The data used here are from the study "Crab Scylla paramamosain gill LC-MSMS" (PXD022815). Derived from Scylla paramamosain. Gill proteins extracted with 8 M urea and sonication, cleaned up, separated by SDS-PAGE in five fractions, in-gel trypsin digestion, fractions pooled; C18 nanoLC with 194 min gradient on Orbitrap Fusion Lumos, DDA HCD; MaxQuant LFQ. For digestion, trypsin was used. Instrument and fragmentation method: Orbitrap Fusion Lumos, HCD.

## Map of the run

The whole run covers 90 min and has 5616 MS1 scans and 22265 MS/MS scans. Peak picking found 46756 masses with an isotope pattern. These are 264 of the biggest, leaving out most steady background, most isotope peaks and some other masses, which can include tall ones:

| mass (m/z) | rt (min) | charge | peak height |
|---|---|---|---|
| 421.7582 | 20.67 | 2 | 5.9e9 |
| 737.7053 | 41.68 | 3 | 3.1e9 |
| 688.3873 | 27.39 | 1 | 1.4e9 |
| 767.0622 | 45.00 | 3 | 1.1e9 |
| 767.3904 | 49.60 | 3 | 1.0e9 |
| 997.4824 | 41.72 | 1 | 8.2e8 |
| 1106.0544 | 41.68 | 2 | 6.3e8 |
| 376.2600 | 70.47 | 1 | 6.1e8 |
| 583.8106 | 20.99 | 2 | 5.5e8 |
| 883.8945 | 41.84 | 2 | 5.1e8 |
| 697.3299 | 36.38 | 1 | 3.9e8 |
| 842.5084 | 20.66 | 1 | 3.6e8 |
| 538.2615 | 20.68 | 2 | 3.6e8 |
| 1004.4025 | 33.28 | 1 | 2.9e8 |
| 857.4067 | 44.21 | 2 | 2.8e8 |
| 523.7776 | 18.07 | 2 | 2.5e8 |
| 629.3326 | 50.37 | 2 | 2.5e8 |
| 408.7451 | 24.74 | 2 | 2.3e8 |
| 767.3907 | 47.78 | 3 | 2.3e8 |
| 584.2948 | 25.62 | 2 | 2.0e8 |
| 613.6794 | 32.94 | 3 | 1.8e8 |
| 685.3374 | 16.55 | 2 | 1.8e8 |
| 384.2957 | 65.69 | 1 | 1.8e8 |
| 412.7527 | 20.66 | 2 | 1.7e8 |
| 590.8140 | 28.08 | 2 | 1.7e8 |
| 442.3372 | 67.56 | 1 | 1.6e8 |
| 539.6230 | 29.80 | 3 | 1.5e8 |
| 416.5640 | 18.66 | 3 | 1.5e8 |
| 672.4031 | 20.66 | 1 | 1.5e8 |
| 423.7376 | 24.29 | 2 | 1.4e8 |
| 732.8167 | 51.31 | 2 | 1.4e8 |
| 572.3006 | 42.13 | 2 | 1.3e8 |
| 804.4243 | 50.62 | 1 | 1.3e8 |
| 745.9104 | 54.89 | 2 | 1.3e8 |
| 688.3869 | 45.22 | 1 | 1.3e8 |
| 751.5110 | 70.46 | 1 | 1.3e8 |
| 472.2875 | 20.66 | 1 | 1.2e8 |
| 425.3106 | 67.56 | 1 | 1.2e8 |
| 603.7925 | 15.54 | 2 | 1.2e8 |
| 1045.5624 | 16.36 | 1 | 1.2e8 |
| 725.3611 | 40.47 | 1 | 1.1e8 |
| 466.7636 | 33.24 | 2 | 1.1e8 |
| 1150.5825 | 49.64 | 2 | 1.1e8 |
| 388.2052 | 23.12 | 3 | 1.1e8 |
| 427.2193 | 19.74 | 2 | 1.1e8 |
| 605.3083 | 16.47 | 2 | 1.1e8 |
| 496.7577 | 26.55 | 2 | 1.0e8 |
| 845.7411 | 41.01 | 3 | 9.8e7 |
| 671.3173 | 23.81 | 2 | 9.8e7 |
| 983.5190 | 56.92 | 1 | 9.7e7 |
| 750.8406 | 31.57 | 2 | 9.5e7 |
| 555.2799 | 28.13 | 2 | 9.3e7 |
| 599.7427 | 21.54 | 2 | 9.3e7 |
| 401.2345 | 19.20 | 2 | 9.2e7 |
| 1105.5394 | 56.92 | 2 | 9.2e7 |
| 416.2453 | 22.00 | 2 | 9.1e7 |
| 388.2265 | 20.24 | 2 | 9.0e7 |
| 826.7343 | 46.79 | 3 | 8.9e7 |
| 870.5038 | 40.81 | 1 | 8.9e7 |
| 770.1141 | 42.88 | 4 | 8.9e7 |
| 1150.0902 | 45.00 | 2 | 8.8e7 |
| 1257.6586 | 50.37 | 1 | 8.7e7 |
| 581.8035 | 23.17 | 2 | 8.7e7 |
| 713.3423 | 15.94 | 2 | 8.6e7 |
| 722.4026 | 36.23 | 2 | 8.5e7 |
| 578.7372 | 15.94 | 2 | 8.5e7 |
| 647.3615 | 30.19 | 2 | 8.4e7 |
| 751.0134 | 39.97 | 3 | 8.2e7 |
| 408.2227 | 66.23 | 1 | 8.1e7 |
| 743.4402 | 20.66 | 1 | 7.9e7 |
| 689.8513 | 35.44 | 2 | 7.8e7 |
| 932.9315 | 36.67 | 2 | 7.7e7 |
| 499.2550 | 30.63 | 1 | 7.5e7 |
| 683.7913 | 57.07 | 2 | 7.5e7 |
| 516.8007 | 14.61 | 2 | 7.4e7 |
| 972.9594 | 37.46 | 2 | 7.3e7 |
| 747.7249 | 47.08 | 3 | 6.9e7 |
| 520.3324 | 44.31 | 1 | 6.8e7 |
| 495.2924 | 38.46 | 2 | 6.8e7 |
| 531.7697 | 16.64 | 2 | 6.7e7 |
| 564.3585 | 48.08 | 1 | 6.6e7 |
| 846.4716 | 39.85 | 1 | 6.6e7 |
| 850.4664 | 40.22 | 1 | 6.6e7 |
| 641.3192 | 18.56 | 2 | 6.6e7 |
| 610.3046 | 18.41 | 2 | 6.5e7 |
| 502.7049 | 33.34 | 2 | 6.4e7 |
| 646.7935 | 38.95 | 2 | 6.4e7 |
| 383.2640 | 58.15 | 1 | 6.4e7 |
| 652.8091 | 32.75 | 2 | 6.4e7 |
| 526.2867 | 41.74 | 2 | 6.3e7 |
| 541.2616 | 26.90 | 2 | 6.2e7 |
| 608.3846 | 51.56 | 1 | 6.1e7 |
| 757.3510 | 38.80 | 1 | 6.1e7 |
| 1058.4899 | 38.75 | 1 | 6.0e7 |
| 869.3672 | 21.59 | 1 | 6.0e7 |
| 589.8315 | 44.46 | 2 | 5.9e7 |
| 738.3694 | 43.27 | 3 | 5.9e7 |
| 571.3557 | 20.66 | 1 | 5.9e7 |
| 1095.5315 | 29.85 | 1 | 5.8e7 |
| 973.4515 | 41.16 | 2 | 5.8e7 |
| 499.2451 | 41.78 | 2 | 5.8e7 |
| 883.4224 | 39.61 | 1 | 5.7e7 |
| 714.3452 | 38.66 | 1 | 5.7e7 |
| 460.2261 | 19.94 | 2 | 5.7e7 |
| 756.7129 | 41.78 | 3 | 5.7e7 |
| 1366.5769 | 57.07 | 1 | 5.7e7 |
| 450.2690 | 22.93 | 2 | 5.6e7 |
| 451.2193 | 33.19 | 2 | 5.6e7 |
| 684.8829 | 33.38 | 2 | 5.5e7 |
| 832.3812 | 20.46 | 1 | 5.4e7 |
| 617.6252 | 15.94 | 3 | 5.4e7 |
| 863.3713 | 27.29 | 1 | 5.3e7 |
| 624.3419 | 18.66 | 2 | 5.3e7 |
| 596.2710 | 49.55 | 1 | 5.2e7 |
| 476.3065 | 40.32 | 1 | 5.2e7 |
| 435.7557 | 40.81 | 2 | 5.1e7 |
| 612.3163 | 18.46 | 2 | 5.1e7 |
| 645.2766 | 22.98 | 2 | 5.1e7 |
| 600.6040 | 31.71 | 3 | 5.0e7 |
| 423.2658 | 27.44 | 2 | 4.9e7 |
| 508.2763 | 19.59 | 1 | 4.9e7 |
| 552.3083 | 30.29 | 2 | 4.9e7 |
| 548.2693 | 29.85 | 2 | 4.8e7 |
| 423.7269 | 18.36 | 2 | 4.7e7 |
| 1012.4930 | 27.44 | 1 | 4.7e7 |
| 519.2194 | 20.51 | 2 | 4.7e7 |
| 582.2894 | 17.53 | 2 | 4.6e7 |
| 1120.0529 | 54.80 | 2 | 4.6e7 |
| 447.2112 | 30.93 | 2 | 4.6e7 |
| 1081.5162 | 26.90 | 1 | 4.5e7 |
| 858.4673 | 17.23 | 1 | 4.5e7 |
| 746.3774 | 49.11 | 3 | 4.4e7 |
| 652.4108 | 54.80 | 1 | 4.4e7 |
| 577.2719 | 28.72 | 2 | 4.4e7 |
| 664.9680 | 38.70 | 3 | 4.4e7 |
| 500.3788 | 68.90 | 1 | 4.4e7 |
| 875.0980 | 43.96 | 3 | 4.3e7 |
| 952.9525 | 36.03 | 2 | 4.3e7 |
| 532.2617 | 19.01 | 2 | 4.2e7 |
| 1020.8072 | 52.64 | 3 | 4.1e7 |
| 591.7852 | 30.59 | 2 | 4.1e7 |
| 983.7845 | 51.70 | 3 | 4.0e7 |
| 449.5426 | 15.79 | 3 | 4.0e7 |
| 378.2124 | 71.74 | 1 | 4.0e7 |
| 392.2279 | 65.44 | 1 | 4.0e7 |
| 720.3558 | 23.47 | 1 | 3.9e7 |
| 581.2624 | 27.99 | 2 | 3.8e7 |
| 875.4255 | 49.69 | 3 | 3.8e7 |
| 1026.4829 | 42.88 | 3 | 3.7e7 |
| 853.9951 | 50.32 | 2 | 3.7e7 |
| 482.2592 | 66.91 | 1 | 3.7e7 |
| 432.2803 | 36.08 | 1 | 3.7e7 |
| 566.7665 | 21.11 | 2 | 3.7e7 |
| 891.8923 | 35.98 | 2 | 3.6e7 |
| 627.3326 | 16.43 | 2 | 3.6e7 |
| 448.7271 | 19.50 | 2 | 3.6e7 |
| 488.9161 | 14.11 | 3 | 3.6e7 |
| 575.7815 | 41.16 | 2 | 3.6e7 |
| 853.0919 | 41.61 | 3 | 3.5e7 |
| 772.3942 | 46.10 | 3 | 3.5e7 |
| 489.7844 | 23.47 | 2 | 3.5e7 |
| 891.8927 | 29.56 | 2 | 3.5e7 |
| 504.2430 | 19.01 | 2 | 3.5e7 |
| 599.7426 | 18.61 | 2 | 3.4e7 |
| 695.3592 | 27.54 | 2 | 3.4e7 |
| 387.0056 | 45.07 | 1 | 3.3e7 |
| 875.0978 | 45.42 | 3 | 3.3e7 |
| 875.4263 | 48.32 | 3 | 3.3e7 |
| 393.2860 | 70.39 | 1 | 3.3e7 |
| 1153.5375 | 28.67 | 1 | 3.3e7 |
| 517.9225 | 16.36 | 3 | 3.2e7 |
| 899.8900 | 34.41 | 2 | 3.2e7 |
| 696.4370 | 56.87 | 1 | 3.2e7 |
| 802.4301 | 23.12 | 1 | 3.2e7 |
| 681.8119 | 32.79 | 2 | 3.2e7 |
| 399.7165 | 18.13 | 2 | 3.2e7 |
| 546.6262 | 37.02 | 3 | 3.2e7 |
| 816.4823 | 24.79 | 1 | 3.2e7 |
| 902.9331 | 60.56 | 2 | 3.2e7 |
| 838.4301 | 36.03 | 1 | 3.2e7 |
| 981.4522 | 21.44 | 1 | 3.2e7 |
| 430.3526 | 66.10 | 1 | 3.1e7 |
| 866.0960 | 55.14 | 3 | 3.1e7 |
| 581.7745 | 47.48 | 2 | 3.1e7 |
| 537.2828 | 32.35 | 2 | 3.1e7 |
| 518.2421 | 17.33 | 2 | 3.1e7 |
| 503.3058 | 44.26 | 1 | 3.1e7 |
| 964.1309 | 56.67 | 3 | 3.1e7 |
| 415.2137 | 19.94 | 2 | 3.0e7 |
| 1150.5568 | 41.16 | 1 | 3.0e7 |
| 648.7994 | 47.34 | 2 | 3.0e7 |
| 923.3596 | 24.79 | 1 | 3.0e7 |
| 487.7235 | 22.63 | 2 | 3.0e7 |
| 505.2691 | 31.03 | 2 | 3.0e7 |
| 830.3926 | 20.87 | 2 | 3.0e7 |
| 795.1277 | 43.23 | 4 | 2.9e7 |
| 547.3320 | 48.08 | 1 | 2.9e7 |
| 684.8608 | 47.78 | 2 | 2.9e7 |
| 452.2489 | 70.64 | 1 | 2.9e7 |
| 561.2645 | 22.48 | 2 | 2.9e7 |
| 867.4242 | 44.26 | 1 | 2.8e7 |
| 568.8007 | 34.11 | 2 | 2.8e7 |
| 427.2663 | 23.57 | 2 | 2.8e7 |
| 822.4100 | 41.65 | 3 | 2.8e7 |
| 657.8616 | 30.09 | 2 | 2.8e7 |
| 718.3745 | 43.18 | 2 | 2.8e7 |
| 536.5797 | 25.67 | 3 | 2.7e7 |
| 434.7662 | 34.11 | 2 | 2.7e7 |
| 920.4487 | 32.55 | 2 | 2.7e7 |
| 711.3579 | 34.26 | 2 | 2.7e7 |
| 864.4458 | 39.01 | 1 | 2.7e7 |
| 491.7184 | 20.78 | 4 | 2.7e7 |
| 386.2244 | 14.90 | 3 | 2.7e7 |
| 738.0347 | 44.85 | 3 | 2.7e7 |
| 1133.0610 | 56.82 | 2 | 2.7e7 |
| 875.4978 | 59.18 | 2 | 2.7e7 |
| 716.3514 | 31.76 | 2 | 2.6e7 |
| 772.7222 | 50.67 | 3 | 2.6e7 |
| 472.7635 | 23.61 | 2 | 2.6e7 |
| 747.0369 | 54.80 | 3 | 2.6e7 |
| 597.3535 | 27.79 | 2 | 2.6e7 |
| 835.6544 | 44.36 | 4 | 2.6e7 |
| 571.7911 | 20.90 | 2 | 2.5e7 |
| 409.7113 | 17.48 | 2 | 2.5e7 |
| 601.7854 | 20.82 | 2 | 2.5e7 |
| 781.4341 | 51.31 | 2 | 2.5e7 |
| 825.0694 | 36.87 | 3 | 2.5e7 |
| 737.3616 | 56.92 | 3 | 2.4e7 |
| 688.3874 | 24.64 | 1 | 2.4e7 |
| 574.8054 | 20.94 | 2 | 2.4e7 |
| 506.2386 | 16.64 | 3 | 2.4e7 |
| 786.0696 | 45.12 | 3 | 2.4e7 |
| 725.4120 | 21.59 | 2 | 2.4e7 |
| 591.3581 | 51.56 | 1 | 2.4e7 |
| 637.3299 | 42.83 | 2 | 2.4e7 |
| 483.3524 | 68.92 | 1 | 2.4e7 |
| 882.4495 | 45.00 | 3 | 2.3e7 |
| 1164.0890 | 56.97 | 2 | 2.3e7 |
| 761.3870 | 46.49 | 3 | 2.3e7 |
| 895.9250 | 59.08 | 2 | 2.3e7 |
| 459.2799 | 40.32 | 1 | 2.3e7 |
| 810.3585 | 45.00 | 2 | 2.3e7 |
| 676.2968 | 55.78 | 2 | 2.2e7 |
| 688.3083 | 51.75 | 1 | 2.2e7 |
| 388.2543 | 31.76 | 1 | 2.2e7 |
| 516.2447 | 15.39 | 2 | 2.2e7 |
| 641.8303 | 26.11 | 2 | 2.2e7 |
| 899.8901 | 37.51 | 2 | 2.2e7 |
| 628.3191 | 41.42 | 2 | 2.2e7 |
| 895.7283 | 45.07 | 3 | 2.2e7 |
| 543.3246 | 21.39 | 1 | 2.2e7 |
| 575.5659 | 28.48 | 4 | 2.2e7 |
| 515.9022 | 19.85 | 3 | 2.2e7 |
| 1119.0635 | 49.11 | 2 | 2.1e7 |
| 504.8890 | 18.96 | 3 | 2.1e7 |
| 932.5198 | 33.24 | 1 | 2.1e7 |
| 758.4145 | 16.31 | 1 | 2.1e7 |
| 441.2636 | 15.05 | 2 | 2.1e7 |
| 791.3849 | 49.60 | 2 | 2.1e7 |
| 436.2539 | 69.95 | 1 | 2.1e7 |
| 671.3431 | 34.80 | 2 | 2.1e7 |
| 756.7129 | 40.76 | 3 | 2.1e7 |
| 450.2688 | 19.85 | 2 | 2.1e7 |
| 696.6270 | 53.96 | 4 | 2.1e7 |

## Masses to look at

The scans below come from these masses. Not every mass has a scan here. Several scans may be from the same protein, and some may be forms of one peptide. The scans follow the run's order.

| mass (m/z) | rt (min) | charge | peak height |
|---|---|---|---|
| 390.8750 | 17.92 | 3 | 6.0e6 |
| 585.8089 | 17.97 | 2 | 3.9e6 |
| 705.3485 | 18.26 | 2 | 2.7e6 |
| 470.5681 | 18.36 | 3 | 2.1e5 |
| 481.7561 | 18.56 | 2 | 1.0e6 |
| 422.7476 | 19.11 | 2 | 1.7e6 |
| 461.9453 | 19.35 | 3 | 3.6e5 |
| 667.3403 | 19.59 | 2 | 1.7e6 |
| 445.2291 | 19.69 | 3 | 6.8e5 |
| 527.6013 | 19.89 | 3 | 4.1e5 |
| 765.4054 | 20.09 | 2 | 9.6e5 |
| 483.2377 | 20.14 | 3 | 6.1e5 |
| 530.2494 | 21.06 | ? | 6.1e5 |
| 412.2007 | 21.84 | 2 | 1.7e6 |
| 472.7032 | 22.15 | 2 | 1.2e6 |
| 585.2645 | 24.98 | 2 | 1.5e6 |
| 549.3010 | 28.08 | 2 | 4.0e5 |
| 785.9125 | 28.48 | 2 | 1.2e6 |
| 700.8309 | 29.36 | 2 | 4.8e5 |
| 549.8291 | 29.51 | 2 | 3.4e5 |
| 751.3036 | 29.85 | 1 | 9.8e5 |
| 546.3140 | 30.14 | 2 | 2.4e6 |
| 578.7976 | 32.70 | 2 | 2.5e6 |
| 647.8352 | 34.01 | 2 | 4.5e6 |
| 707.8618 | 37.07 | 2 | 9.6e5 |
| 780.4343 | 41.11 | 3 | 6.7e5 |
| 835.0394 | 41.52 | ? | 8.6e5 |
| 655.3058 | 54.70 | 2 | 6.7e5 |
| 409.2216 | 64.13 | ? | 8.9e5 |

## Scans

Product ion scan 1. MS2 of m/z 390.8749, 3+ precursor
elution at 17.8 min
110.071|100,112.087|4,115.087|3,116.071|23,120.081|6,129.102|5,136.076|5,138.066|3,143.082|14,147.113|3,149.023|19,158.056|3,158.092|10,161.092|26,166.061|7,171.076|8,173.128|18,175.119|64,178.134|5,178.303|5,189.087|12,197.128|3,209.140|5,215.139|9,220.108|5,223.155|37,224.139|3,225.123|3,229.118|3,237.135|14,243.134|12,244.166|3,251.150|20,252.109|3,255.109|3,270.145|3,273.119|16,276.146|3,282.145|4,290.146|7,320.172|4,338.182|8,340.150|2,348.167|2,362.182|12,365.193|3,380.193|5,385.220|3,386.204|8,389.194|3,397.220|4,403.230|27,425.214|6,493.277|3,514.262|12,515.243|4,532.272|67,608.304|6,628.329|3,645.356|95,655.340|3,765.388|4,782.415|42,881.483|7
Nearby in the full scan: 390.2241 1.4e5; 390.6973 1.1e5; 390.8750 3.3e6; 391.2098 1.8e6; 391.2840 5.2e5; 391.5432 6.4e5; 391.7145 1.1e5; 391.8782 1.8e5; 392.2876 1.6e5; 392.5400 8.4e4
Proposed sequence: TSTVHIELDR (prob. 99%)
Source protein: Discoidal lipoprotein and beta-glucan binding protein (A0A7T1ND56)
Ions assigned: {"H immonium": 110.071, "R-17 immonium": 112.087, "y1-17": 158.092, "a2": 161.092, "b2-18": 171.076, "y1": 175.119, "b2": 189.087, "int(VH-28)": 209.140, "int(IE-28)": 215.139, "int(HI-28)": 223.155, "int(IE-18)": 225.123, "int(LD)": 229.118, "int(VH)": 237.135, "int(IE)": 243.134, "int(HI)": 251.150, "y2-17": 273.119, "y2": 290.146, "int(TVH-18)": 320.172, "int(TVH)": 338.182, "int(HIE-18)": 362.182, "int(HIE)": 380.193, "y3-18": 385.220, "y3-17": 386.204, "y3": 403.230, "int(STVH)": 425.214, "int(HIEL)": 493.277, "y4-18": 514.262, "y4-17": 515.243, "y4": 532.272, "y5-17": 628.329, "y5": 645.356, "y6-17": 765.388, "y6": 782.415}

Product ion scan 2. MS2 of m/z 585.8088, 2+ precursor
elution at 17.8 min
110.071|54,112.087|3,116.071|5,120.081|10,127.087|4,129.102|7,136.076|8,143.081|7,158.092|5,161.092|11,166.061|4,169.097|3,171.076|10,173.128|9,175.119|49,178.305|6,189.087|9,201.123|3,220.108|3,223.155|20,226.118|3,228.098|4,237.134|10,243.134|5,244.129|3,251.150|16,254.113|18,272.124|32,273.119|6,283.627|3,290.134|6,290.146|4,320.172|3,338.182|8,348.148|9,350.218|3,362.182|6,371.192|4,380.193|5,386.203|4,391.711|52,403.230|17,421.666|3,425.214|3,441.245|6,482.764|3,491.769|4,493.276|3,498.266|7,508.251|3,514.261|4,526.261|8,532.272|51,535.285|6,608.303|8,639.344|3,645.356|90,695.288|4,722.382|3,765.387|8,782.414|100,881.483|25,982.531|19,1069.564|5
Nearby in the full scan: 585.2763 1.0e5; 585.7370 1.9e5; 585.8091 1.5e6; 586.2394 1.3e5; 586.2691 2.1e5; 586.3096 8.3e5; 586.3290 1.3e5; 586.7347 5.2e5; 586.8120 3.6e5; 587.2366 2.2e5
Same neutral mass as scan 1, at another charge and at about the same time. Shared peaks include that scan's b2, y1, y2, y3, y4, y5 and y6.
Proposed sequence: TSTVHIELDR (prob. 99%)
Source protein: Discoidal lipoprotein and beta-glucan binding protein (A0A7T1ND56)
Ions assigned: {"H immonium": 110.071, "R-17 immonium": 112.087, "y1-17": 158.092, "a2": 161.092, "b2-18": 171.076, "int(TV-28)": 173.128, "y1": 175.119, "b2": 189.087, "int(TV)": 201.123, "int(HI-28)": 223.155, "int(VH)": 237.134, "int(IE)": 243.134, "int(HI)": 251.150, "b3-18": 272.124, "y2-17": 273.119, "b3": 290.134, "y2": 290.146, "int(TVH-18)": 320.172, "int(TVH)": 338.182, "int(VHI)": 350.218, "int(HIE-18)": 362.182, "b4-18": 371.192, "int(HIE)": 380.193, "y3-17": 386.203, "y6^2": 391.711, "y3": 403.230, "int(STVH)": 425.214, "y8-18^2": 482.764, "y8^2": 491.769, "int(HIEL)": 493.276, "a5": 498.266, "b5-18": 508.251, "y4-18": 514.261, "b5": 526.261, "y4": 532.272, "y9^2": 535.285, "b6": 639.344, "y5": 645.356, "y6-17": 765.387, "y6": 782.414, "y8": 982.531, "y9": 1069.564}

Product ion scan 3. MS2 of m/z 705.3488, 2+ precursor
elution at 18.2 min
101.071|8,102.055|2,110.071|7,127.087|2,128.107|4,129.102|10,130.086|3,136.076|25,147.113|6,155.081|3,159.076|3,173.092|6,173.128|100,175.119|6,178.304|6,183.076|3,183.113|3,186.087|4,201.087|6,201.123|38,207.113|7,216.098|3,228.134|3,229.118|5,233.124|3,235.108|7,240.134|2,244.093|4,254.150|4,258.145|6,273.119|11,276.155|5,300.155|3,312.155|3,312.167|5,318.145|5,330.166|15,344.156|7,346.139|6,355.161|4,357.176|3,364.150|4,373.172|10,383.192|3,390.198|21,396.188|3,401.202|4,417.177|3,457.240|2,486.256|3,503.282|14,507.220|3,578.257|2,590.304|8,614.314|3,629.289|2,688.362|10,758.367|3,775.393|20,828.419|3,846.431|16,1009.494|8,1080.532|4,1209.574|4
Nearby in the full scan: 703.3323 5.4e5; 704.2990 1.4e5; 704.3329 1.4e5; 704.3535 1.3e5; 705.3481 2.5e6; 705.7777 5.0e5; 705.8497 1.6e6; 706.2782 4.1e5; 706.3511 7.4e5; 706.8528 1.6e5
Proposed sequence: TVEAYASGQINEK (prob. 99%)
Source protein: Discoidal lipoprotein and beta-glucan binding protein (A0A7T1ND56)
Ions assigned: {"Q immonium": 101.071, "E immonium": 102.055, "y1-18": 129.102, "y1-17": 130.086, "Y immonium": 136.076, "y1": 147.113, "int(AS)": 159.076, "int(EA-28)": 173.092, "a2": 173.128, "int(EA-18)": 183.076, "b2-18": 183.113, "int(GQ)": 186.087, "int(EA)": 201.087, "b2": 201.123, "int(AY-28)": 207.113, "int(ASG)": 216.098, "int(IN)": 228.134, "int(VE)": 229.118, "int(AY)": 235.108, "int(NE)": 244.093, "y2-18": 258.145, "int(SGQ)": 273.119, "y2": 276.155, "int(VEA)": 300.155, "b3-18": 312.155, "b3": 330.166, "int(ASGQ)": 344.156, "int(EAY-18)": 346.139, "int(INE)": 357.176, "int(EAY)": 364.150, "y3-17": 373.172, "b4-18": 383.192, "y3": 390.198, "b4": 401.202, "y4-17": 486.256, "y4": 503.282, "y5-17": 614.314, "y6": 688.362, "y7-17": 758.367, "y7": 775.393, "y8-18": 828.419, "y8": 846.431, "y9": 1009.494, "y10": 1080.532, "y11": 1209.574}

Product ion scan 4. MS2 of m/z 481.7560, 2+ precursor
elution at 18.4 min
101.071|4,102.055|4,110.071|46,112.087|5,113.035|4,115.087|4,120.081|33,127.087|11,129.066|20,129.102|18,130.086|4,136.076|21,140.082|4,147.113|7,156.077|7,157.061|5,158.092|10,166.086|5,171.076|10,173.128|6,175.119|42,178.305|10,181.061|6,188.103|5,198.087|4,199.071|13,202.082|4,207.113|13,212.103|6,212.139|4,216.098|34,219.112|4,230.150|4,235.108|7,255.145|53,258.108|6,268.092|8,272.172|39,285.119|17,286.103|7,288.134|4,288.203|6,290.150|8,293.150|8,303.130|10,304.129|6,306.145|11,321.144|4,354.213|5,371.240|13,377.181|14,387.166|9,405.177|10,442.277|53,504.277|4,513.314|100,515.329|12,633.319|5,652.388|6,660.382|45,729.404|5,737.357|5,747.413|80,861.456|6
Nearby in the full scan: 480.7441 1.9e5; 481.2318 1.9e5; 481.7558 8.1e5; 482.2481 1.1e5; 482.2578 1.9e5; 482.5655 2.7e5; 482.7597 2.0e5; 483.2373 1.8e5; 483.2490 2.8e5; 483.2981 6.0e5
Proposed sequence: TNSFAAVPR (prob. 99%)
Source protein: Discoidal lipoprotein and beta-glucan binding protein (A0A7T1ND56)
Ions assigned: {"R-17 immonium": 112.087, "F immonium": 120.081, "y1-17": 158.092, "y1": 175.119, "a2": 188.103, "b2-18": 198.087, "b2-17": 199.071, "int(NS)": 202.082, "int(SF-28)": 207.113, "b2": 216.098, "int(FA)": 219.112, "int(SF)": 235.108, "y2-17": 255.145, "y2": 272.172, "b3-18": 285.119, "b3-17": 286.103, "int(SFA-18)": 288.134, "int(FAA)": 290.150, "b3": 303.130, "int(SFA)": 306.145, "y3-17": 354.213, "y3": 371.240, "int(SFAA)": 377.181, "y4": 442.277, "y5": 513.314, "y6": 660.382, "y7-18": 729.404, "y7": 747.413, "y8": 861.456}

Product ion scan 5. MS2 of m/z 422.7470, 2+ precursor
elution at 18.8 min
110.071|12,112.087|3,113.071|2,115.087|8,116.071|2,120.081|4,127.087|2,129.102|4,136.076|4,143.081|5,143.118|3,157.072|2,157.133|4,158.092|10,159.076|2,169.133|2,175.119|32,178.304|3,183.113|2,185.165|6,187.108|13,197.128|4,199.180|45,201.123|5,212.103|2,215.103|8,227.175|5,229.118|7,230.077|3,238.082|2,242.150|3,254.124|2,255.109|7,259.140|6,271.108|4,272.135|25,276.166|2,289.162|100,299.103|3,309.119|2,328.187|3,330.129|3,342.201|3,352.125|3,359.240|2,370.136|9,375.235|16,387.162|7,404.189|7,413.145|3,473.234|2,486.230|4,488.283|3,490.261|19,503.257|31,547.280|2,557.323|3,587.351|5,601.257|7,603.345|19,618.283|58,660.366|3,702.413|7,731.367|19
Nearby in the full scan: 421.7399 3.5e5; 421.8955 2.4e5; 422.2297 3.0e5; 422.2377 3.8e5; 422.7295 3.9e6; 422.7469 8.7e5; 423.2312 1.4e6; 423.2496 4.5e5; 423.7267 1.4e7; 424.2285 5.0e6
Proposed sequence: TGVVELAR (prob. 90%)
Source protein: Bifunctional purine biosynthesis protein ATIC (O3P69_017433, A0AAW0TWC8)
Ions assigned: {"R-17 immonium": 112.087, "y1-17": 158.092, "b2": 159.076, "y1": 175.119, "y3": 359.240, "y4": 488.283, "y5": 587.351}

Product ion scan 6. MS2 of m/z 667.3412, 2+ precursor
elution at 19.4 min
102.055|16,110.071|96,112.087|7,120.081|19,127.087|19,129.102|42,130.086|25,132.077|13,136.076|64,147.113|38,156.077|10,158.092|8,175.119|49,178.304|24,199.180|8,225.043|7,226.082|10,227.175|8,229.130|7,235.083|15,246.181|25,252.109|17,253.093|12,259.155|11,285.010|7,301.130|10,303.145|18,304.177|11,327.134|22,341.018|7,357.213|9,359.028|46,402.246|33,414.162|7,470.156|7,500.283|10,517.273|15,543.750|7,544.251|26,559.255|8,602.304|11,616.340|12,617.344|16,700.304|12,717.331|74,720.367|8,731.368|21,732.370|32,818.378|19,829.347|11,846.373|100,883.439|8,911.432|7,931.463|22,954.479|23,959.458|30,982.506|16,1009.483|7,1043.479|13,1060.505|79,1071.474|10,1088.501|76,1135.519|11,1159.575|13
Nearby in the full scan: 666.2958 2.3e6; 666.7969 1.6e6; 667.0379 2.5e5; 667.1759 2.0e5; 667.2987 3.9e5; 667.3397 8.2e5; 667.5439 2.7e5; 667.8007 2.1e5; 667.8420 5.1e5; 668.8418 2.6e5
Proposed sequence: RFPSNDELEVK (prob. 99%)
Source protein: Discoidal lipoprotein and beta-glucan binding protein (A0A7T1ND56)
Ions assigned: {"E immonium": 102.055, "R-17 immonium": 112.087, "F immonium": 120.081, "y1-18": 129.102, "y1-17": 130.086, "y1": 147.113, "y2": 246.181, "b2": 304.177, "y3-18": 357.213, "int(PSND)": 414.162, "b5": 602.304, "y5": 617.344, "b6-17": 700.304, "b6": 717.331, "y6": 732.370, "a7": 818.378, "b7-17": 829.347, "b7": 846.373, "a8": 931.463, "b8": 959.458, "a9": 1060.505, "b9-17": 1071.474, "b9": 1088.501}

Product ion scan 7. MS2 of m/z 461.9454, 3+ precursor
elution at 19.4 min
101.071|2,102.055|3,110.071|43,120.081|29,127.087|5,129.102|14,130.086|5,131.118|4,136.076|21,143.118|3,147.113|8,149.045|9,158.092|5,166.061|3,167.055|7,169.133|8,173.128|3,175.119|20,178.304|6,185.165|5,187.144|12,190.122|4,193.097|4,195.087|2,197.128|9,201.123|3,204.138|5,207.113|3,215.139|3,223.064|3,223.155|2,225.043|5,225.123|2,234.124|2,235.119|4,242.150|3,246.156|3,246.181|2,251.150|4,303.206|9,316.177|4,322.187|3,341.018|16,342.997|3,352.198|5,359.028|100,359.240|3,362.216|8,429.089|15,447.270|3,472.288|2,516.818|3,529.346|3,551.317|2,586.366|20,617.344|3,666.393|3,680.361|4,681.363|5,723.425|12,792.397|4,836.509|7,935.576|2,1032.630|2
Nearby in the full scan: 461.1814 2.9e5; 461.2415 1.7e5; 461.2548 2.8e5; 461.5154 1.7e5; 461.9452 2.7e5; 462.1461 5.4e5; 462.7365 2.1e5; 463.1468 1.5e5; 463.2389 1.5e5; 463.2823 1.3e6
Proposed sequence: TLHPVIHGGILAR (prob. 99%)
Source protein: Bifunctional purine biosynthesis protein ATIC (O3P69_017433, A0AAW0TWC8)
Ions assigned: {"H immonium": 110.071, "y1-17": 158.092, "y1": 175.119, "a2": 187.144, "b2-18": 197.128, "b2": 215.139, "y2": 246.156, "b3": 352.198, "y3": 359.240, "y7^2": 362.216, "int(LHPV)": 447.270, "y10^2": 516.818, "y5": 529.346, "y6": 586.366, "y7": 723.425, "y8": 836.509, "y9": 935.576, "y10": 1032.630}

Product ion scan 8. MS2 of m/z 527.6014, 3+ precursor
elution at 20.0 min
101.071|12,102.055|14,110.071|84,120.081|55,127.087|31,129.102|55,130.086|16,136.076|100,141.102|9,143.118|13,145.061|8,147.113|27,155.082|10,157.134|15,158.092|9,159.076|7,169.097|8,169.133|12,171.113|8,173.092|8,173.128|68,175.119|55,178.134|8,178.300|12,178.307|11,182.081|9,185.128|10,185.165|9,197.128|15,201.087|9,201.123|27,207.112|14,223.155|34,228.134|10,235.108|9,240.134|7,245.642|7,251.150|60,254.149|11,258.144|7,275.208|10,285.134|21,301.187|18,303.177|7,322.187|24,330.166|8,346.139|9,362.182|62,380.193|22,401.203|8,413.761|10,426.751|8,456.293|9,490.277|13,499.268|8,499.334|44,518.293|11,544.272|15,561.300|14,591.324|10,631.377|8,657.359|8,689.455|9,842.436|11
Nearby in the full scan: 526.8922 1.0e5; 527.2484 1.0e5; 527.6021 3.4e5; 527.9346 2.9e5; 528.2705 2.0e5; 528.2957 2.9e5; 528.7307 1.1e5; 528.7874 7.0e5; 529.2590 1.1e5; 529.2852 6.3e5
Proposed sequence: not identified

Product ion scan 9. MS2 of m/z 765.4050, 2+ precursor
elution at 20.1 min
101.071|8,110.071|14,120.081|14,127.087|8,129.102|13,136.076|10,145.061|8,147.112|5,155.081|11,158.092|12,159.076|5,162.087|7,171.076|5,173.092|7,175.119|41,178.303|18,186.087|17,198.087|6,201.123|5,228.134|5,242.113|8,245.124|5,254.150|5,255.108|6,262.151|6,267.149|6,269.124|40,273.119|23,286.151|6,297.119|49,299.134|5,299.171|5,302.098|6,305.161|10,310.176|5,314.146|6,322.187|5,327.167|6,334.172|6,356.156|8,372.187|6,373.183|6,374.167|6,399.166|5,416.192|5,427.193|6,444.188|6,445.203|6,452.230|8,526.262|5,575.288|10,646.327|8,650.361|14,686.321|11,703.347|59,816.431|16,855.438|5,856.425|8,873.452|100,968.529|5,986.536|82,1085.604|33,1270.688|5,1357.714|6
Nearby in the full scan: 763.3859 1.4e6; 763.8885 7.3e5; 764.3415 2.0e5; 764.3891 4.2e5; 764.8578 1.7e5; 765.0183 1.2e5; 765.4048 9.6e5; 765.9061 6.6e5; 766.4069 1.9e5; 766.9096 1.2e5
Proposed sequence: ATSGQVIGIGAGQQSR (prob. 99%)
Source protein: Bifunctional purine biosynthesis protein ATIC (O3P69_017433, A0AAW0TWC8)
Ions assigned: {"Q immonium": 101.071, "int(SG)": 145.061, "b2-18": 155.081, "y1-17": 158.092, "b2": 173.092, "y1": 175.119, "int(GQ)": 186.087, "int(QV)": 228.134, "b3-18": 242.113, "y2-17": 245.124, "int(SGQ-18)": 255.108, "y2": 262.151, "int(SGQ)": 273.119, "b4-18": 299.134, "int(GIGA)": 299.171, "int(GQQ)": 314.146, "int(SGQV)": 372.187, "y3-17": 373.183, "int(TSGQ)": 374.167, "b5-18": 427.193, "b5": 445.203, "b6-18": 526.262, "y5": 575.288, "y6": 646.327, "y7-17": 686.321, "y7": 703.347, "y8": 816.431, "y9-18": 855.438, "y9-17": 856.425, "y9": 873.452, "y10-18": 968.529, "y10": 986.536, "y11": 1085.604, "y13": 1270.688, "y14": 1357.714}

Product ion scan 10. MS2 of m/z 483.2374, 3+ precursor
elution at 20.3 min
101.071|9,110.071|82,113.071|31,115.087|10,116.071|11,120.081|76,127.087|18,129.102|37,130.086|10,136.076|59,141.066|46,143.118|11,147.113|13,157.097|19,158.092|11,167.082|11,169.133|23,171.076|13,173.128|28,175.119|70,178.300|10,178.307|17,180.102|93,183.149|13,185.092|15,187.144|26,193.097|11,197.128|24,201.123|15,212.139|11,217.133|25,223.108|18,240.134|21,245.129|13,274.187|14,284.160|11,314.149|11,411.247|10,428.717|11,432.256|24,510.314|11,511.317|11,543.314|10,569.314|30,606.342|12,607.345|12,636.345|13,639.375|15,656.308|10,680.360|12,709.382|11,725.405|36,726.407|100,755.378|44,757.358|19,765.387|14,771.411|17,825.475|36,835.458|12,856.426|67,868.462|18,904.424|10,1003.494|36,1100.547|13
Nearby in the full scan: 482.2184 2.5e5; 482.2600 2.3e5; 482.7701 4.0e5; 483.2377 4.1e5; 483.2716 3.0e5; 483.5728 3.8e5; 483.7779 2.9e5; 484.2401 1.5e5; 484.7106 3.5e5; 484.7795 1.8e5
Proposed sequence: LM(+15.99)SPFTGEHSARV (prob. 98%)
Source protein: Discoidal lipoprotein and beta-glucan binding protein (A0A7T1ND56)
Ions assigned: {"H immonium": 110.071, "F immonium": 120.081, "b2-64": 197.128, "y2": 274.187, "b3-64": 284.160, "y8^2": 428.717, "y4": 432.256, "y5": 569.314, "y7": 755.378, "y8": 856.426, "y9": 1003.494, "y10": 1100.547}

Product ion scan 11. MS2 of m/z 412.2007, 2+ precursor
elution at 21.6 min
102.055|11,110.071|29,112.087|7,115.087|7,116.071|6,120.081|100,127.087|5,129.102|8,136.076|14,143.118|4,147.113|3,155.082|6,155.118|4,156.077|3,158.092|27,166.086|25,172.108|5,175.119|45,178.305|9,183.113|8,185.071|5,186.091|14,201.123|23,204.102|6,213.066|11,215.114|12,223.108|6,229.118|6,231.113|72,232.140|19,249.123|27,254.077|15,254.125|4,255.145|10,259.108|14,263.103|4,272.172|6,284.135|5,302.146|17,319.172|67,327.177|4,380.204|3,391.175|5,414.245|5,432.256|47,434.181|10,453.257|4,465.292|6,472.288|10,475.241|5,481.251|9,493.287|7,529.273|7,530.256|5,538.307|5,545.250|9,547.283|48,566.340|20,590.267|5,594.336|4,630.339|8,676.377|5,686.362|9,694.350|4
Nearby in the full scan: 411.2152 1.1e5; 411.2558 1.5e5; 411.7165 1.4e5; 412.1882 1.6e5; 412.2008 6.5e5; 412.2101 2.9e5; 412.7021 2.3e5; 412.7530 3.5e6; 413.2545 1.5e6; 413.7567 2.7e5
Proposed sequence: EFDLSGR (prob. 99%)
Source protein: Discoidal lipoprotein and beta-glucan binding protein (A0A7T1ND56)
Ions assigned: {"a1": 102.055, "R-17 immonium": 112.087, "F immonium": 120.081, "y1-17": 158.092, "y1": 175.119, "int(LS-18)": 183.113, "int(LS)": 201.123, "y2-17": 215.114, "int(DL)": 229.118, "y2": 232.140, "a2": 249.123, "b2-18": 259.108, "int(FD)": 263.103, "y3-17": 302.146, "y3": 319.172, "y4-18": 414.245, "y4": 432.256, "y5-18": 529.273, "y5-17": 530.256, "y5": 547.283, "y6": 694.350}

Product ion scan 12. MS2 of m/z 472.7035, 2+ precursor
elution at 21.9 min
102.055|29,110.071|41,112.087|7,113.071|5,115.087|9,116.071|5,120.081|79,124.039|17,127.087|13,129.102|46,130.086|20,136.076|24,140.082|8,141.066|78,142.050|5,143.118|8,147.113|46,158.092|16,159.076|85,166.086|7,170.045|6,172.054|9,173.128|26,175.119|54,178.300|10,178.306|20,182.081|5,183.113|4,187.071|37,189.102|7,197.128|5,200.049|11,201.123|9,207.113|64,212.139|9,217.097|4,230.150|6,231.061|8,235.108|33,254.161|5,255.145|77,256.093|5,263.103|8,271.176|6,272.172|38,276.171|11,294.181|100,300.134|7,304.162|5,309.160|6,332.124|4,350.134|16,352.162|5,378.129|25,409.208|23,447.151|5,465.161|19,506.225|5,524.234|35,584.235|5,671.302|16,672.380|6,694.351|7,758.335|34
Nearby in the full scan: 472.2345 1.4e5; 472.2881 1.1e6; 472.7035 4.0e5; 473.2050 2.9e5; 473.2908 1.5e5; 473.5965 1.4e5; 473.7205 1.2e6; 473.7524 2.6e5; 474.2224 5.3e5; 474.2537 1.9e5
Proposed sequence: GESFDDFK (prob. 99%)
Source protein: Coactosin-like protein (O3P69_013881, A0AAW0SQC8)
Ions assigned: {"E immonium": 102.055, "F immonium": 120.081, "y1-18": 129.102, "y1-17": 130.086, "y1": 147.113, "a2": 159.076, "b2": 187.071, "b3-18": 256.093, "y2-18": 276.171, "y2": 294.181, "int(SFD-18)": 332.124, "int(SFD)": 350.134, "int(FDD)": 378.129, "y3": 409.208, "int(SFDD)": 465.161, "y4-18": 506.225, "y4": 524.234, "y5": 671.302, "y6": 758.335}

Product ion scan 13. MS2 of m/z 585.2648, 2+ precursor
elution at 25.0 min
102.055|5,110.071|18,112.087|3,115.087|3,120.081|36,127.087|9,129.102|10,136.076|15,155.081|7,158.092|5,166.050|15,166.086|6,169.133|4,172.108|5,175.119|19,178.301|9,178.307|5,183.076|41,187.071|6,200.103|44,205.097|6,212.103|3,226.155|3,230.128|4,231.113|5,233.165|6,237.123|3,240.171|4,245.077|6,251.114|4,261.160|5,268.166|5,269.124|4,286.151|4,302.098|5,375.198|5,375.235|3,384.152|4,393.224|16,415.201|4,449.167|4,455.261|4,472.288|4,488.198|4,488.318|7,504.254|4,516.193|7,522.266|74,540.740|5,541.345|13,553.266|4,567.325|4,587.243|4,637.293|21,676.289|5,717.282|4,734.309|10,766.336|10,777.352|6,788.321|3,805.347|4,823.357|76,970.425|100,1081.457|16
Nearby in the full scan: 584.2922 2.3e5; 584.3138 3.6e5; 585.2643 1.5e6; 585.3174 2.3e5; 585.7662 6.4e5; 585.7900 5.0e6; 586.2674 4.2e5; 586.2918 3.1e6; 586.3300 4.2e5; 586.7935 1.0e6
Proposed sequence: AQFGEDERAF (prob. 99%)
Source protein: Coactosin-like protein (O3P69_013881, A0AAW0SQC8)
Ions assigned: {"E immonium": 102.055, "R-17 immonium": 112.087, "F immonium": 120.081, "y1": 166.086, "a2": 172.108, "b2-17": 183.076, "int(GE)": 187.071, "b2": 200.103, "int(FG)": 205.097, "y2": 237.123, "int(ED)": 245.077, "int(ER)": 286.151, "int(GED)": 302.098, "y3": 393.224, "int(FGED)": 449.167, "y4-18": 504.254, "y4": 522.266, "y9-18^2": 540.740, "y5": 637.293, "y6": 766.336, "y7-18": 805.347, "y7": 823.357, "y8": 970.425, "y9-17": 1081.457}

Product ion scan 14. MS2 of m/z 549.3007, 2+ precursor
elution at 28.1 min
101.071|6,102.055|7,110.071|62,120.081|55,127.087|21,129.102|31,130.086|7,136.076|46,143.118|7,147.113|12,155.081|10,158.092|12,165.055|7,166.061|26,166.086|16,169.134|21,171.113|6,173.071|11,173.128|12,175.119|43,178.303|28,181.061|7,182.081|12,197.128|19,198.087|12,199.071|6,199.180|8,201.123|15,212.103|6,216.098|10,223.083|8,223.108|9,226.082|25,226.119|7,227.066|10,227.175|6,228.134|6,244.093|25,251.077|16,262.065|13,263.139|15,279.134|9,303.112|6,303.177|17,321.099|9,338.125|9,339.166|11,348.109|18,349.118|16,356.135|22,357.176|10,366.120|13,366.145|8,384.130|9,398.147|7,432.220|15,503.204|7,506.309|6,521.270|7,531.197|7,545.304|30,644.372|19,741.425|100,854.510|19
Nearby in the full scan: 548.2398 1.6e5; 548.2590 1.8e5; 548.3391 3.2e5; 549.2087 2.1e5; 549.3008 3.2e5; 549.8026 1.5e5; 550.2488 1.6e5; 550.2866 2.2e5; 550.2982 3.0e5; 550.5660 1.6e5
Proposed sequence: QDLPVIEGAR (prob. 99%)
Source protein: Uncharacterized protein (O3P69_015509, A0AAW0T7G6)
Ions assigned: {"a1": 101.071, "E immonium": 102.055, "y1-17": 158.092, "y1": 175.119, "a2": 216.098, "b2-18": 226.082, "b2-17": 227.066, "b2": 244.093, "y3": 303.177, "b3-18": 339.166, "b3": 357.176, "y4": 432.220, "y5": 545.304, "y6": 644.372, "y7": 741.425, "y8": 854.510}

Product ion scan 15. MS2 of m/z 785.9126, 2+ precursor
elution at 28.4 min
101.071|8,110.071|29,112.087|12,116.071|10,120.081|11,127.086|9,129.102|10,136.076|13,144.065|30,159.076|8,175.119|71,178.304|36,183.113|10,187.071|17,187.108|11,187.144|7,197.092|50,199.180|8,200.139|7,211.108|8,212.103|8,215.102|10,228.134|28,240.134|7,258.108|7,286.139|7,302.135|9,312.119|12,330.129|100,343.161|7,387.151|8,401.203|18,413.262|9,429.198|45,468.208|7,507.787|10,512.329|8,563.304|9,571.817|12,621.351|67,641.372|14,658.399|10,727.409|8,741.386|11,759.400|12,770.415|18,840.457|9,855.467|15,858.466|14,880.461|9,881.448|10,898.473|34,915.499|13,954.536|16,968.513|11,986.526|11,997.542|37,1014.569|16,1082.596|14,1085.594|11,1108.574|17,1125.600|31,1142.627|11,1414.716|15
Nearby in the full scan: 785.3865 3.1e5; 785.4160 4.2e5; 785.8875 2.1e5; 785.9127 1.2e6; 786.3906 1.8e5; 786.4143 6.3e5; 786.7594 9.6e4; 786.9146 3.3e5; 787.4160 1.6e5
Proposed sequence: (+42.01)-TADVQVQEEVVRR (prob. 99%)
Source protein: Coactosin-like protein (O3P69_013881, A0AAW0SQC8)
Ions assigned: {"Q immonium": 101.071, "R-17 immonium": 112.087, "a1": 116.071, "b1": 144.065, "int(AD-28)": 159.076, "y1": 175.119, "int(AD)": 187.071, "a2": 187.108, "b2-18": 197.092, "int(VQ-28)": 200.139, "b2": 215.102, "int(VQ)": 228.134, "int(QE)": 258.108, "int(ADV)": 286.139, "a3": 302.135, "b3-18": 312.119, "b3": 330.129, "int(DVQ)": 343.161, "int(QEE)": 387.151, "a4": 401.203, "y3-17": 413.262, "b4": 429.198, "y8^2": 507.787, "y4-17": 512.329, "y9-17^2": 563.304, "y9^2": 571.817, "y10^2": 621.351, "y5-17": 641.372, "y5": 658.399, "y6-17": 770.415, "y7-17": 898.473, "y7": 915.499, "y8-17": 997.542, "y8": 1014.569, "y9-17": 1125.600, "y9": 1142.627}

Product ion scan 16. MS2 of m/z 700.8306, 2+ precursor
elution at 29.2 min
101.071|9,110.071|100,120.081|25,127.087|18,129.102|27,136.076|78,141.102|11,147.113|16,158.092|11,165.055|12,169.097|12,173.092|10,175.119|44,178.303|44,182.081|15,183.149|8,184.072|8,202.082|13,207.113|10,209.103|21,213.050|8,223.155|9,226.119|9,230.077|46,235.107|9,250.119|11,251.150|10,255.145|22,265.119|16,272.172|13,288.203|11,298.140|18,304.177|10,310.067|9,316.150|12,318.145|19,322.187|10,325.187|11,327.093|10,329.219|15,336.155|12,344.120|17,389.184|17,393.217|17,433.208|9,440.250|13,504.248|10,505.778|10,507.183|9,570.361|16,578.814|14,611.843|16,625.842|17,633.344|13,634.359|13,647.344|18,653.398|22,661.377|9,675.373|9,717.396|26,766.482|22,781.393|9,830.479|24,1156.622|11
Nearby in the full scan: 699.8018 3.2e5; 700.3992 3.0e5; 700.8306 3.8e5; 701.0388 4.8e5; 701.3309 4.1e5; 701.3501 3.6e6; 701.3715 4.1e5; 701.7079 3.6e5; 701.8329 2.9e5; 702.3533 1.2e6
Proposed sequence: NDNYLM(+15.99)LQM(+15.99)VK (prob. 99%)
Source protein: Discoidal lipoprotein and beta-glucan binding protein (A0A7T1ND56)
Ions assigned: {"Q immonium": 101.071, "y1-18": 129.102, "Y immonium": 136.076, "y1": 147.113, "a2": 202.082, "b2-17": 213.050, "b2": 230.077, "b3-17": 327.093, "y3-64": 329.219, "b3": 344.120, "int(M(+15.99)LQ)": 389.184, "y3": 393.217, "y4-17": 504.248, "b4": 507.183, "y5-64": 570.361, "y5": 634.359, "y6-64": 717.396, "y6": 781.393, "y7-64": 830.479}

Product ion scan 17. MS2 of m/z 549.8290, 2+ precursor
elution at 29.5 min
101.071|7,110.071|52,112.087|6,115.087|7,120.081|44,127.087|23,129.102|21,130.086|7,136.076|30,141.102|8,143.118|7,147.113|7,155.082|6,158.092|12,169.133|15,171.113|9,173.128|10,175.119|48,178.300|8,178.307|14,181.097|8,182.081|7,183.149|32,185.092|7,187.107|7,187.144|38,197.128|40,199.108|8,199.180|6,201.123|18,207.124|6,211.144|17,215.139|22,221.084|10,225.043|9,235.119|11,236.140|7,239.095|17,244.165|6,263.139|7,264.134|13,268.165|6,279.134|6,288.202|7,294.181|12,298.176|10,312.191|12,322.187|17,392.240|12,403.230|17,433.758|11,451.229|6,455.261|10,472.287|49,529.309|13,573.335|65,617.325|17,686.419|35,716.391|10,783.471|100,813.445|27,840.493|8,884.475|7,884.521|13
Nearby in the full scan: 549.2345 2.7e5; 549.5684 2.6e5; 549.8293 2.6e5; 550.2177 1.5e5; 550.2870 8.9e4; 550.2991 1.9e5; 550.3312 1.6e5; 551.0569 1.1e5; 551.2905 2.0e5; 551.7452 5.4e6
Proposed sequence: LTTPITPISR (prob. 99%)
Source protein: Discoidal lipoprotein and beta-glucan binding protein (A0A7T1ND56)
Ions assigned: {"R-17 immonium": 112.087, "y1-17": 158.092, "int(TP-28)": 171.113, "int(IS-28)": 173.128, "y1": 175.119, "int(TP-18)": 181.097, "int(PI-28)": 183.149, "a2": 187.144, "b2-18": 197.128, "int(TP)": 199.108, "int(IS)": 201.123, "int(PI)": 211.144, "b2": 215.139, "int(TPI-18)": 294.181, "b3-18": 298.176, "int(TPI)": 312.191, "y7^2": 392.240, "y8-18^2": 433.758, "y4-17": 455.261, "y4": 472.287, "y5": 573.335, "y6": 686.419, "y7": 783.471, "y8": 884.521}

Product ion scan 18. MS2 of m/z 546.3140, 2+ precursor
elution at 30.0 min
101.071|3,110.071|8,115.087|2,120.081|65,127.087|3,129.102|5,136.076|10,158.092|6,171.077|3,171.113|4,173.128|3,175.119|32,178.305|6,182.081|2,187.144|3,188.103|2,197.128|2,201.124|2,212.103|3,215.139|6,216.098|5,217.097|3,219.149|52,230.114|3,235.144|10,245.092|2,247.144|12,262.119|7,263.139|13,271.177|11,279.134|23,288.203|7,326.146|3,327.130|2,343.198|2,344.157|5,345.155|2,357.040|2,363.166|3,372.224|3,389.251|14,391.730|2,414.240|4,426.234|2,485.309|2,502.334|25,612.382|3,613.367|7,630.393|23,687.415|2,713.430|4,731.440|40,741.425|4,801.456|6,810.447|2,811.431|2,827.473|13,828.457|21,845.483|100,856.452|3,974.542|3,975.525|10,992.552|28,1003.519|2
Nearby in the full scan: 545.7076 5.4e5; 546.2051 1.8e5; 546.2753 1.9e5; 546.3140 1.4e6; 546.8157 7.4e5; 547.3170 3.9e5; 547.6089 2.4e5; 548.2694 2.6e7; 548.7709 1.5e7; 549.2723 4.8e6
Proposed sequence: VFNTQLTIR (prob. 99%)
Source protein: Discoidal lipoprotein and beta-glucan binding protein (A0A7T1ND56)
Ions assigned: {"Q immonium": 101.071, "F immonium": 120.081, "y1-17": 158.092, "y1": 175.119, "int(LT-28)": 187.144, "int(NT-28)": 188.103, "int(LT-18)": 197.128, "int(TQ-18)": 212.103, "int(LT)": 215.139, "int(NT)": 216.098, "a2": 219.149, "int(TQ)": 230.114, "b2": 247.144, "int(FN)": 262.119, "y2-17": 271.177, "y2": 288.203, "int(TQL)": 343.198, "b3-17": 344.157, "int(FNT-18)": 345.155, "int(FNT)": 363.166, "y3-17": 372.224, "y3": 389.251, "y7-18^2": 414.240, "y4-17": 485.309, "y4": 502.334, "y5-18": 612.382, "y5-17": 613.367, "y5": 630.393, "y6-18": 713.430, "y6": 731.440, "y7-18": 827.473, "y7-17": 828.457, "y7": 845.483, "y8-18": 974.542, "y8-17": 975.525, "y8": 992.552}

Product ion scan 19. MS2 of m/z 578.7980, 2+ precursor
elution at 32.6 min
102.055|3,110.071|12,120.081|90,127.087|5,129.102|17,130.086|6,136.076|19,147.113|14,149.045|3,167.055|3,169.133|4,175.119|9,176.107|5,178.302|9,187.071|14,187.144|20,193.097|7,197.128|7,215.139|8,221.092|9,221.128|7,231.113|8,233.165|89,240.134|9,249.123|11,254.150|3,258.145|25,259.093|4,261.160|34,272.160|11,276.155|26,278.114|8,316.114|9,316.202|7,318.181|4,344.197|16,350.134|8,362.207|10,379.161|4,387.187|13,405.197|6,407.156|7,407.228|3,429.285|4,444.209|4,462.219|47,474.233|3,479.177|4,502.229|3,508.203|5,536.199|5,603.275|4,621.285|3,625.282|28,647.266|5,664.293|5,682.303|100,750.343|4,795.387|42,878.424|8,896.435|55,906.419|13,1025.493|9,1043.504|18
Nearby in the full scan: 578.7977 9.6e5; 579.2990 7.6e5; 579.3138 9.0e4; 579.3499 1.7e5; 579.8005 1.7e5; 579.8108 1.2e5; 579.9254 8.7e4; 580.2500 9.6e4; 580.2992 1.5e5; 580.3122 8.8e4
Proposed sequence: IFTLGYGEEK (prob. 99%)
Source protein: Discoidal lipoprotein and beta-glucan binding protein (A0A7T1ND56)
Ions assigned: {"E immonium": 102.055, "F immonium": 120.081, "y1-18": 129.102, "y1-17": 130.086, "Y immonium": 136.076, "y1": 147.113, "int(GE)": 187.071, "int(TL-28)": 187.144, "int(GY-28)": 193.097, "int(TL-18)": 197.128, "int(TL)": 215.139, "int(GY)": 221.092, "int(FT-28)": 221.128, "int(FT-18)": 231.113, "a2": 233.165, "int(FT)": 249.123, "int(TLG-18)": 254.150, "y2-18": 258.145, "int(EE)": 259.093, "b2": 261.160, "int(TLG)": 272.160, "y2": 276.155, "int(GYG)": 278.114, "int(GEE)": 316.114, "b3-18": 344.197, "int(YGE)": 350.134, "b3": 362.207, "y3-18": 387.187, "y3": 405.197, "int(GYGE)": 407.156, "y4-18": 444.209, "y4": 462.219, "int(YGEE)": 479.177, "y5": 625.282, "y6-18": 664.293, "y6": 682.303, "y7": 795.387, "y8-18": 878.424, "y8": 896.435, "y9-18": 1025.493, "y9": 1043.504}

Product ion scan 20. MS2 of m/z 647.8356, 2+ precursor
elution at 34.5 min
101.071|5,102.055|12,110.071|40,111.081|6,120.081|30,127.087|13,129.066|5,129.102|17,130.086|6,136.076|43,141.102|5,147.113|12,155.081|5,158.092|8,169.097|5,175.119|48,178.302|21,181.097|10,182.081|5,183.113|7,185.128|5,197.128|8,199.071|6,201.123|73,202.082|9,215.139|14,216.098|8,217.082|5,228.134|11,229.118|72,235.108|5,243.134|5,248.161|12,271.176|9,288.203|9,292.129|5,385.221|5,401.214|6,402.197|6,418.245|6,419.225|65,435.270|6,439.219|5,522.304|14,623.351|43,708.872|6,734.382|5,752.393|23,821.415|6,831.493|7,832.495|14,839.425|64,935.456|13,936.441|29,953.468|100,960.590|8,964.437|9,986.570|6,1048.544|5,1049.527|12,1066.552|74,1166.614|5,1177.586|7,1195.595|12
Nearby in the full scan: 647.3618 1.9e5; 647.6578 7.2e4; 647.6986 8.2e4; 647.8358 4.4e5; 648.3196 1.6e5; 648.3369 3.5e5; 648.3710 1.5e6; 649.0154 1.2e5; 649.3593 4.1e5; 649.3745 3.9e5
Proposed sequence: VEINSETSFLR (prob. 99%)
Source protein: Discoidal lipoprotein and beta-glucan binding protein (A0A7T1ND56)
Ions assigned: {"E immonium": 102.055, "F immonium": 120.081, "y1-17": 158.092, "y1": 175.119, "int(SE-18)": 199.071, "a2": 201.123, "int(NS)": 202.082, "int(EI-28)": 215.139, "int(SE)": 217.082, "int(IN)": 228.134, "b2": 229.118, "int(SF)": 235.108, "int(EI)": 243.134, "y2-17": 271.176, "y2": 288.203, "y3-17": 418.245, "y3": 435.270, "b4-17": 439.219, "y4": 522.304, "y5": 623.351, "y6-18": 734.382, "y6": 752.393, "y7-18": 821.415, "y7": 839.425, "y8-18": 935.456, "y8-17": 936.441, "y8": 953.468, "y9-18": 1048.544, "y9-17": 1049.527, "y9": 1066.552, "y10-18": 1177.586, "y10": 1195.595}

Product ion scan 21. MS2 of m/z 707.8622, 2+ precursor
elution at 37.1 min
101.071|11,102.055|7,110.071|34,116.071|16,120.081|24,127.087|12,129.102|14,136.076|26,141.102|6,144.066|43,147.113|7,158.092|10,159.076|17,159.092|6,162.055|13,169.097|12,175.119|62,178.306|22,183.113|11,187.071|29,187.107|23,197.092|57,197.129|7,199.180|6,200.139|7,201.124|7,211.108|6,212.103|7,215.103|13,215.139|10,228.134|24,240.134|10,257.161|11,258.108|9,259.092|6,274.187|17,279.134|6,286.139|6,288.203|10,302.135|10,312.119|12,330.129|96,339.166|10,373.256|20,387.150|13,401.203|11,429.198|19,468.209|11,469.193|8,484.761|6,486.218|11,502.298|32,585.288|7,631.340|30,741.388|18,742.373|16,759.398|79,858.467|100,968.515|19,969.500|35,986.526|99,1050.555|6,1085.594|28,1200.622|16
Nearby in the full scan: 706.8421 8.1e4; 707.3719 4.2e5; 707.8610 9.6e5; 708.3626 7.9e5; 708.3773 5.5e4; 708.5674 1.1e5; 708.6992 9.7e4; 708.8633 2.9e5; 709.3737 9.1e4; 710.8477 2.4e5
Relative to scan 15, this peptide measures about 156.10 Da lighter. The peaks in common include that scan's b1, b2, b3, b4 and y1. Moved by the same mass: that scan's y5 to 502.298 (y4 here), y7 to 759.398 (y6 here), y8 to 858.467 (y7 here), y9 to 986.526 (y8 here).
Proposed sequence: (+42.01)-TADVQVQEEVVR (prob. 99%)
Source protein: Coactosin-like protein (O3P69_013881, A0AAW0SQC8)
Ions assigned: {"Q immonium": 101.071, "E immonium": 102.055, "a1": 116.071, "b1": 144.066, "y1-17": 158.092, "int(AD-28)": 159.076, "y1": 175.119, "int(AD)": 187.071, "a2": 187.107, "b2-18": 197.092, "int(VQ-28)": 200.139, "b2": 215.103, "int(VQ)": 228.134, "y2-17": 257.161, "int(QE)": 258.108, "int(EE)": 259.092, "y2": 274.187, "int(ADV)": 286.139, "a3": 302.135, "b3-18": 312.119, "b3": 330.129, "y3": 373.256, "int(QEE)": 387.150, "a4": 401.203, "b4": 429.198, "y8-18^2": 484.761, "int(VQEE)": 486.218, "y4": 502.298, "y5": 631.340, "y6-18": 741.388, "y6-17": 742.373, "y6": 759.398, "y7": 858.467, "y8-18": 968.515, "y8-17": 969.500, "y8": 986.526, "y9": 1085.594, "y10": 1200.622}

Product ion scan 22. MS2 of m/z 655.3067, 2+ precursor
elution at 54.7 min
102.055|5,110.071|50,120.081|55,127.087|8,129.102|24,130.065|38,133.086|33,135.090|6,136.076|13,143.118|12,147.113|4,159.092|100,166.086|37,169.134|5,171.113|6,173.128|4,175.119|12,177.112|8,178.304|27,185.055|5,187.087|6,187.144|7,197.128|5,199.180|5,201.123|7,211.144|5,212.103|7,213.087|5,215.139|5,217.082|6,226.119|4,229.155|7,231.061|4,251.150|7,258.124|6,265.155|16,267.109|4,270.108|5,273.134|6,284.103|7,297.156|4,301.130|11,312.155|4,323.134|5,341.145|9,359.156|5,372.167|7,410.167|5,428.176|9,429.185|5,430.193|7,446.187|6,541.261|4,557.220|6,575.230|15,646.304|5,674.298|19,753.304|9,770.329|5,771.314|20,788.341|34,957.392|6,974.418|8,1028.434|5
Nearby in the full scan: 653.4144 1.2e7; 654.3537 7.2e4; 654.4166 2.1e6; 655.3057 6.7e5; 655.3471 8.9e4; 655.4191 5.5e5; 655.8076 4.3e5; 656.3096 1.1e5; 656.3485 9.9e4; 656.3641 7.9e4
Proposed sequence: DDKSEVNWAVF (prob. 99%)
Source protein: Coactosin-like protein (O3P69_013881, A0AAW0SQC8)
Ions assigned: {"E immonium": 102.055, "F immonium": 120.081, "int(AV-28)": 143.118, "W immonium": 159.092, "y1": 166.086, "int(AV)": 171.113, "int(SE)": 217.082, "b2": 231.061, "int(WA)": 258.124, "y2": 265.155, "int(NW-28)": 273.134, "int(NW)": 301.130, "b3-18": 341.145, "b3": 359.156, "int(NWA)": 372.167, "b4-18": 428.176, "int(SEVN)": 430.193, "b4": 446.187, "b5-18": 557.220, "b5": 575.230, "prec-18^2": 646.304, "b6": 674.298, "b7-18": 770.329, "b7-17": 771.314, "b7": 788.341, "b8-17": 957.392, "b8": 974.418, "b9-17": 1028.434}

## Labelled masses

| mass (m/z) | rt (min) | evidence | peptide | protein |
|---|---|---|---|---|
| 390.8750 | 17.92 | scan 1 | TSTVHIELDR | Discoidal lipoprotein and beta-glucan binding protein (A0A7T1ND56) |
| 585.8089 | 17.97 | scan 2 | TSTVHIELDR | Discoidal lipoprotein and beta-glucan binding protein (A0A7T1ND56) |
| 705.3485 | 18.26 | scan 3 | TVEAYASGQINEK | Discoidal lipoprotein and beta-glucan binding protein (A0A7T1ND56) |
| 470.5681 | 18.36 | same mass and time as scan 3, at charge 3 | TVEAYASGQINEK | Discoidal lipoprotein and beta-glucan binding protein (A0A7T1ND56) |
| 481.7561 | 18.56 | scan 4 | TNSFAAVPR | Discoidal lipoprotein and beta-glucan binding protein (A0A7T1ND56) |
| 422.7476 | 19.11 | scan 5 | TGVVELAR | Bifunctional purine biosynthesis protein ATIC (A0AAW0TWC8) |
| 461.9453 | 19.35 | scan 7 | TLHPVIHGGILAR | Bifunctional purine biosynthesis protein ATIC (A0AAW0TWC8) |
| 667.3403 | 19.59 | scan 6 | RFPSNDELEVK | Discoidal lipoprotein and beta-glucan binding protein (A0A7T1ND56) |
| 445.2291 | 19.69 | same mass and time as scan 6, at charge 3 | RFPSNDELEVK | Discoidal lipoprotein and beta-glucan binding protein (A0A7T1ND56) |
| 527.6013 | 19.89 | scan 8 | unassigned | - |
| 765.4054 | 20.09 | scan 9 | ATSGQVIGIGAGQQSR | Bifunctional purine biosynthesis protein ATIC (A0AAW0TWC8) |
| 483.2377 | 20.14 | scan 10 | LM(+15.99)SPFTGEHSARV | Discoidal lipoprotein and beta-glucan binding protein (A0A7T1ND56) |
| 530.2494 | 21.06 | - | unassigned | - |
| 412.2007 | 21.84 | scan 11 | EFDLSGR | Discoidal lipoprotein and beta-glucan binding protein (A0A7T1ND56) |
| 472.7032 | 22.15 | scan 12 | GESFDDFK | Coactosin-like protein (A0AAW0SQC8) |
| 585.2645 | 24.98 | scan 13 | AQFGEDERAF | Coactosin-like protein (A0AAW0SQC8) |
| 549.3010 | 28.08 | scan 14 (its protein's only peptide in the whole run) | QDLPVIEGAR | Uncharacterized protein (A0AAW0T7G6) (rests on one peptide) |
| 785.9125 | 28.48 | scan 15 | (+42.01)-TADVQVQEEVVRR | Coactosin-like protein (A0AAW0SQC8) |
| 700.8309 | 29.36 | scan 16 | NDNYLM(+15.99)LQM(+15.99)VK | Discoidal lipoprotein and beta-glucan binding protein (A0A7T1ND56) |
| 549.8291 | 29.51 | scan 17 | LTTPITPISR | Discoidal lipoprotein and beta-glucan binding protein (A0A7T1ND56) |
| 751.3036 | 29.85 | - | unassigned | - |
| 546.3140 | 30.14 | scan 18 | VFNTQLTIR | Discoidal lipoprotein and beta-glucan binding protein (A0A7T1ND56) |
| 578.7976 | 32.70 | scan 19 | IFTLGYGEEK | Discoidal lipoprotein and beta-glucan binding protein (A0A7T1ND56) |
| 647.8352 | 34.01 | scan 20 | VEINSETSFLR | Discoidal lipoprotein and beta-glucan binding protein (A0A7T1ND56) |
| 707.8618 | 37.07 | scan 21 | (+42.01)-TADVQVQEEVVR | Coactosin-like protein (A0AAW0SQC8) |
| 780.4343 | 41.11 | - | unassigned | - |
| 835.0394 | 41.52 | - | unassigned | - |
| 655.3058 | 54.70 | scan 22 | DDKSEVNWAVF | Coactosin-like protein (A0AAW0SQC8) |
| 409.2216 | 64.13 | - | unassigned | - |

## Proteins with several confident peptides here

- Scans 1, 2, 3, 4, 6, 10, 11, 16, 17, 18, 19 and 20: 11 peptides of Discoidal lipoprotein and beta-glucan binding protein (A0A7T1ND56). These scans cover residues 2598-2607, 3047-3057, 3088-3100, 3309-3327, 3396-3402, 3554-3562, 3922-3932, 4003-4012, 4049-4059 and 4085-4097 of its 4831 residues.
- Scans 5, 7 and 9: 3 peptides of Bifunctional purine biosynthesis protein ATIC (O3P69_017433, A0AAW0TWC8). These scans cover residues 16-23, 68-80 and 436-451 of its 592 residues.
- Scans 12, 13, 15, 21 and 22: 5 peptides of Coactosin-like protein (O3P69_013881, A0AAW0SQC8). These scans cover residues 2-14, 35-45 and 58-75 of its 159 residues.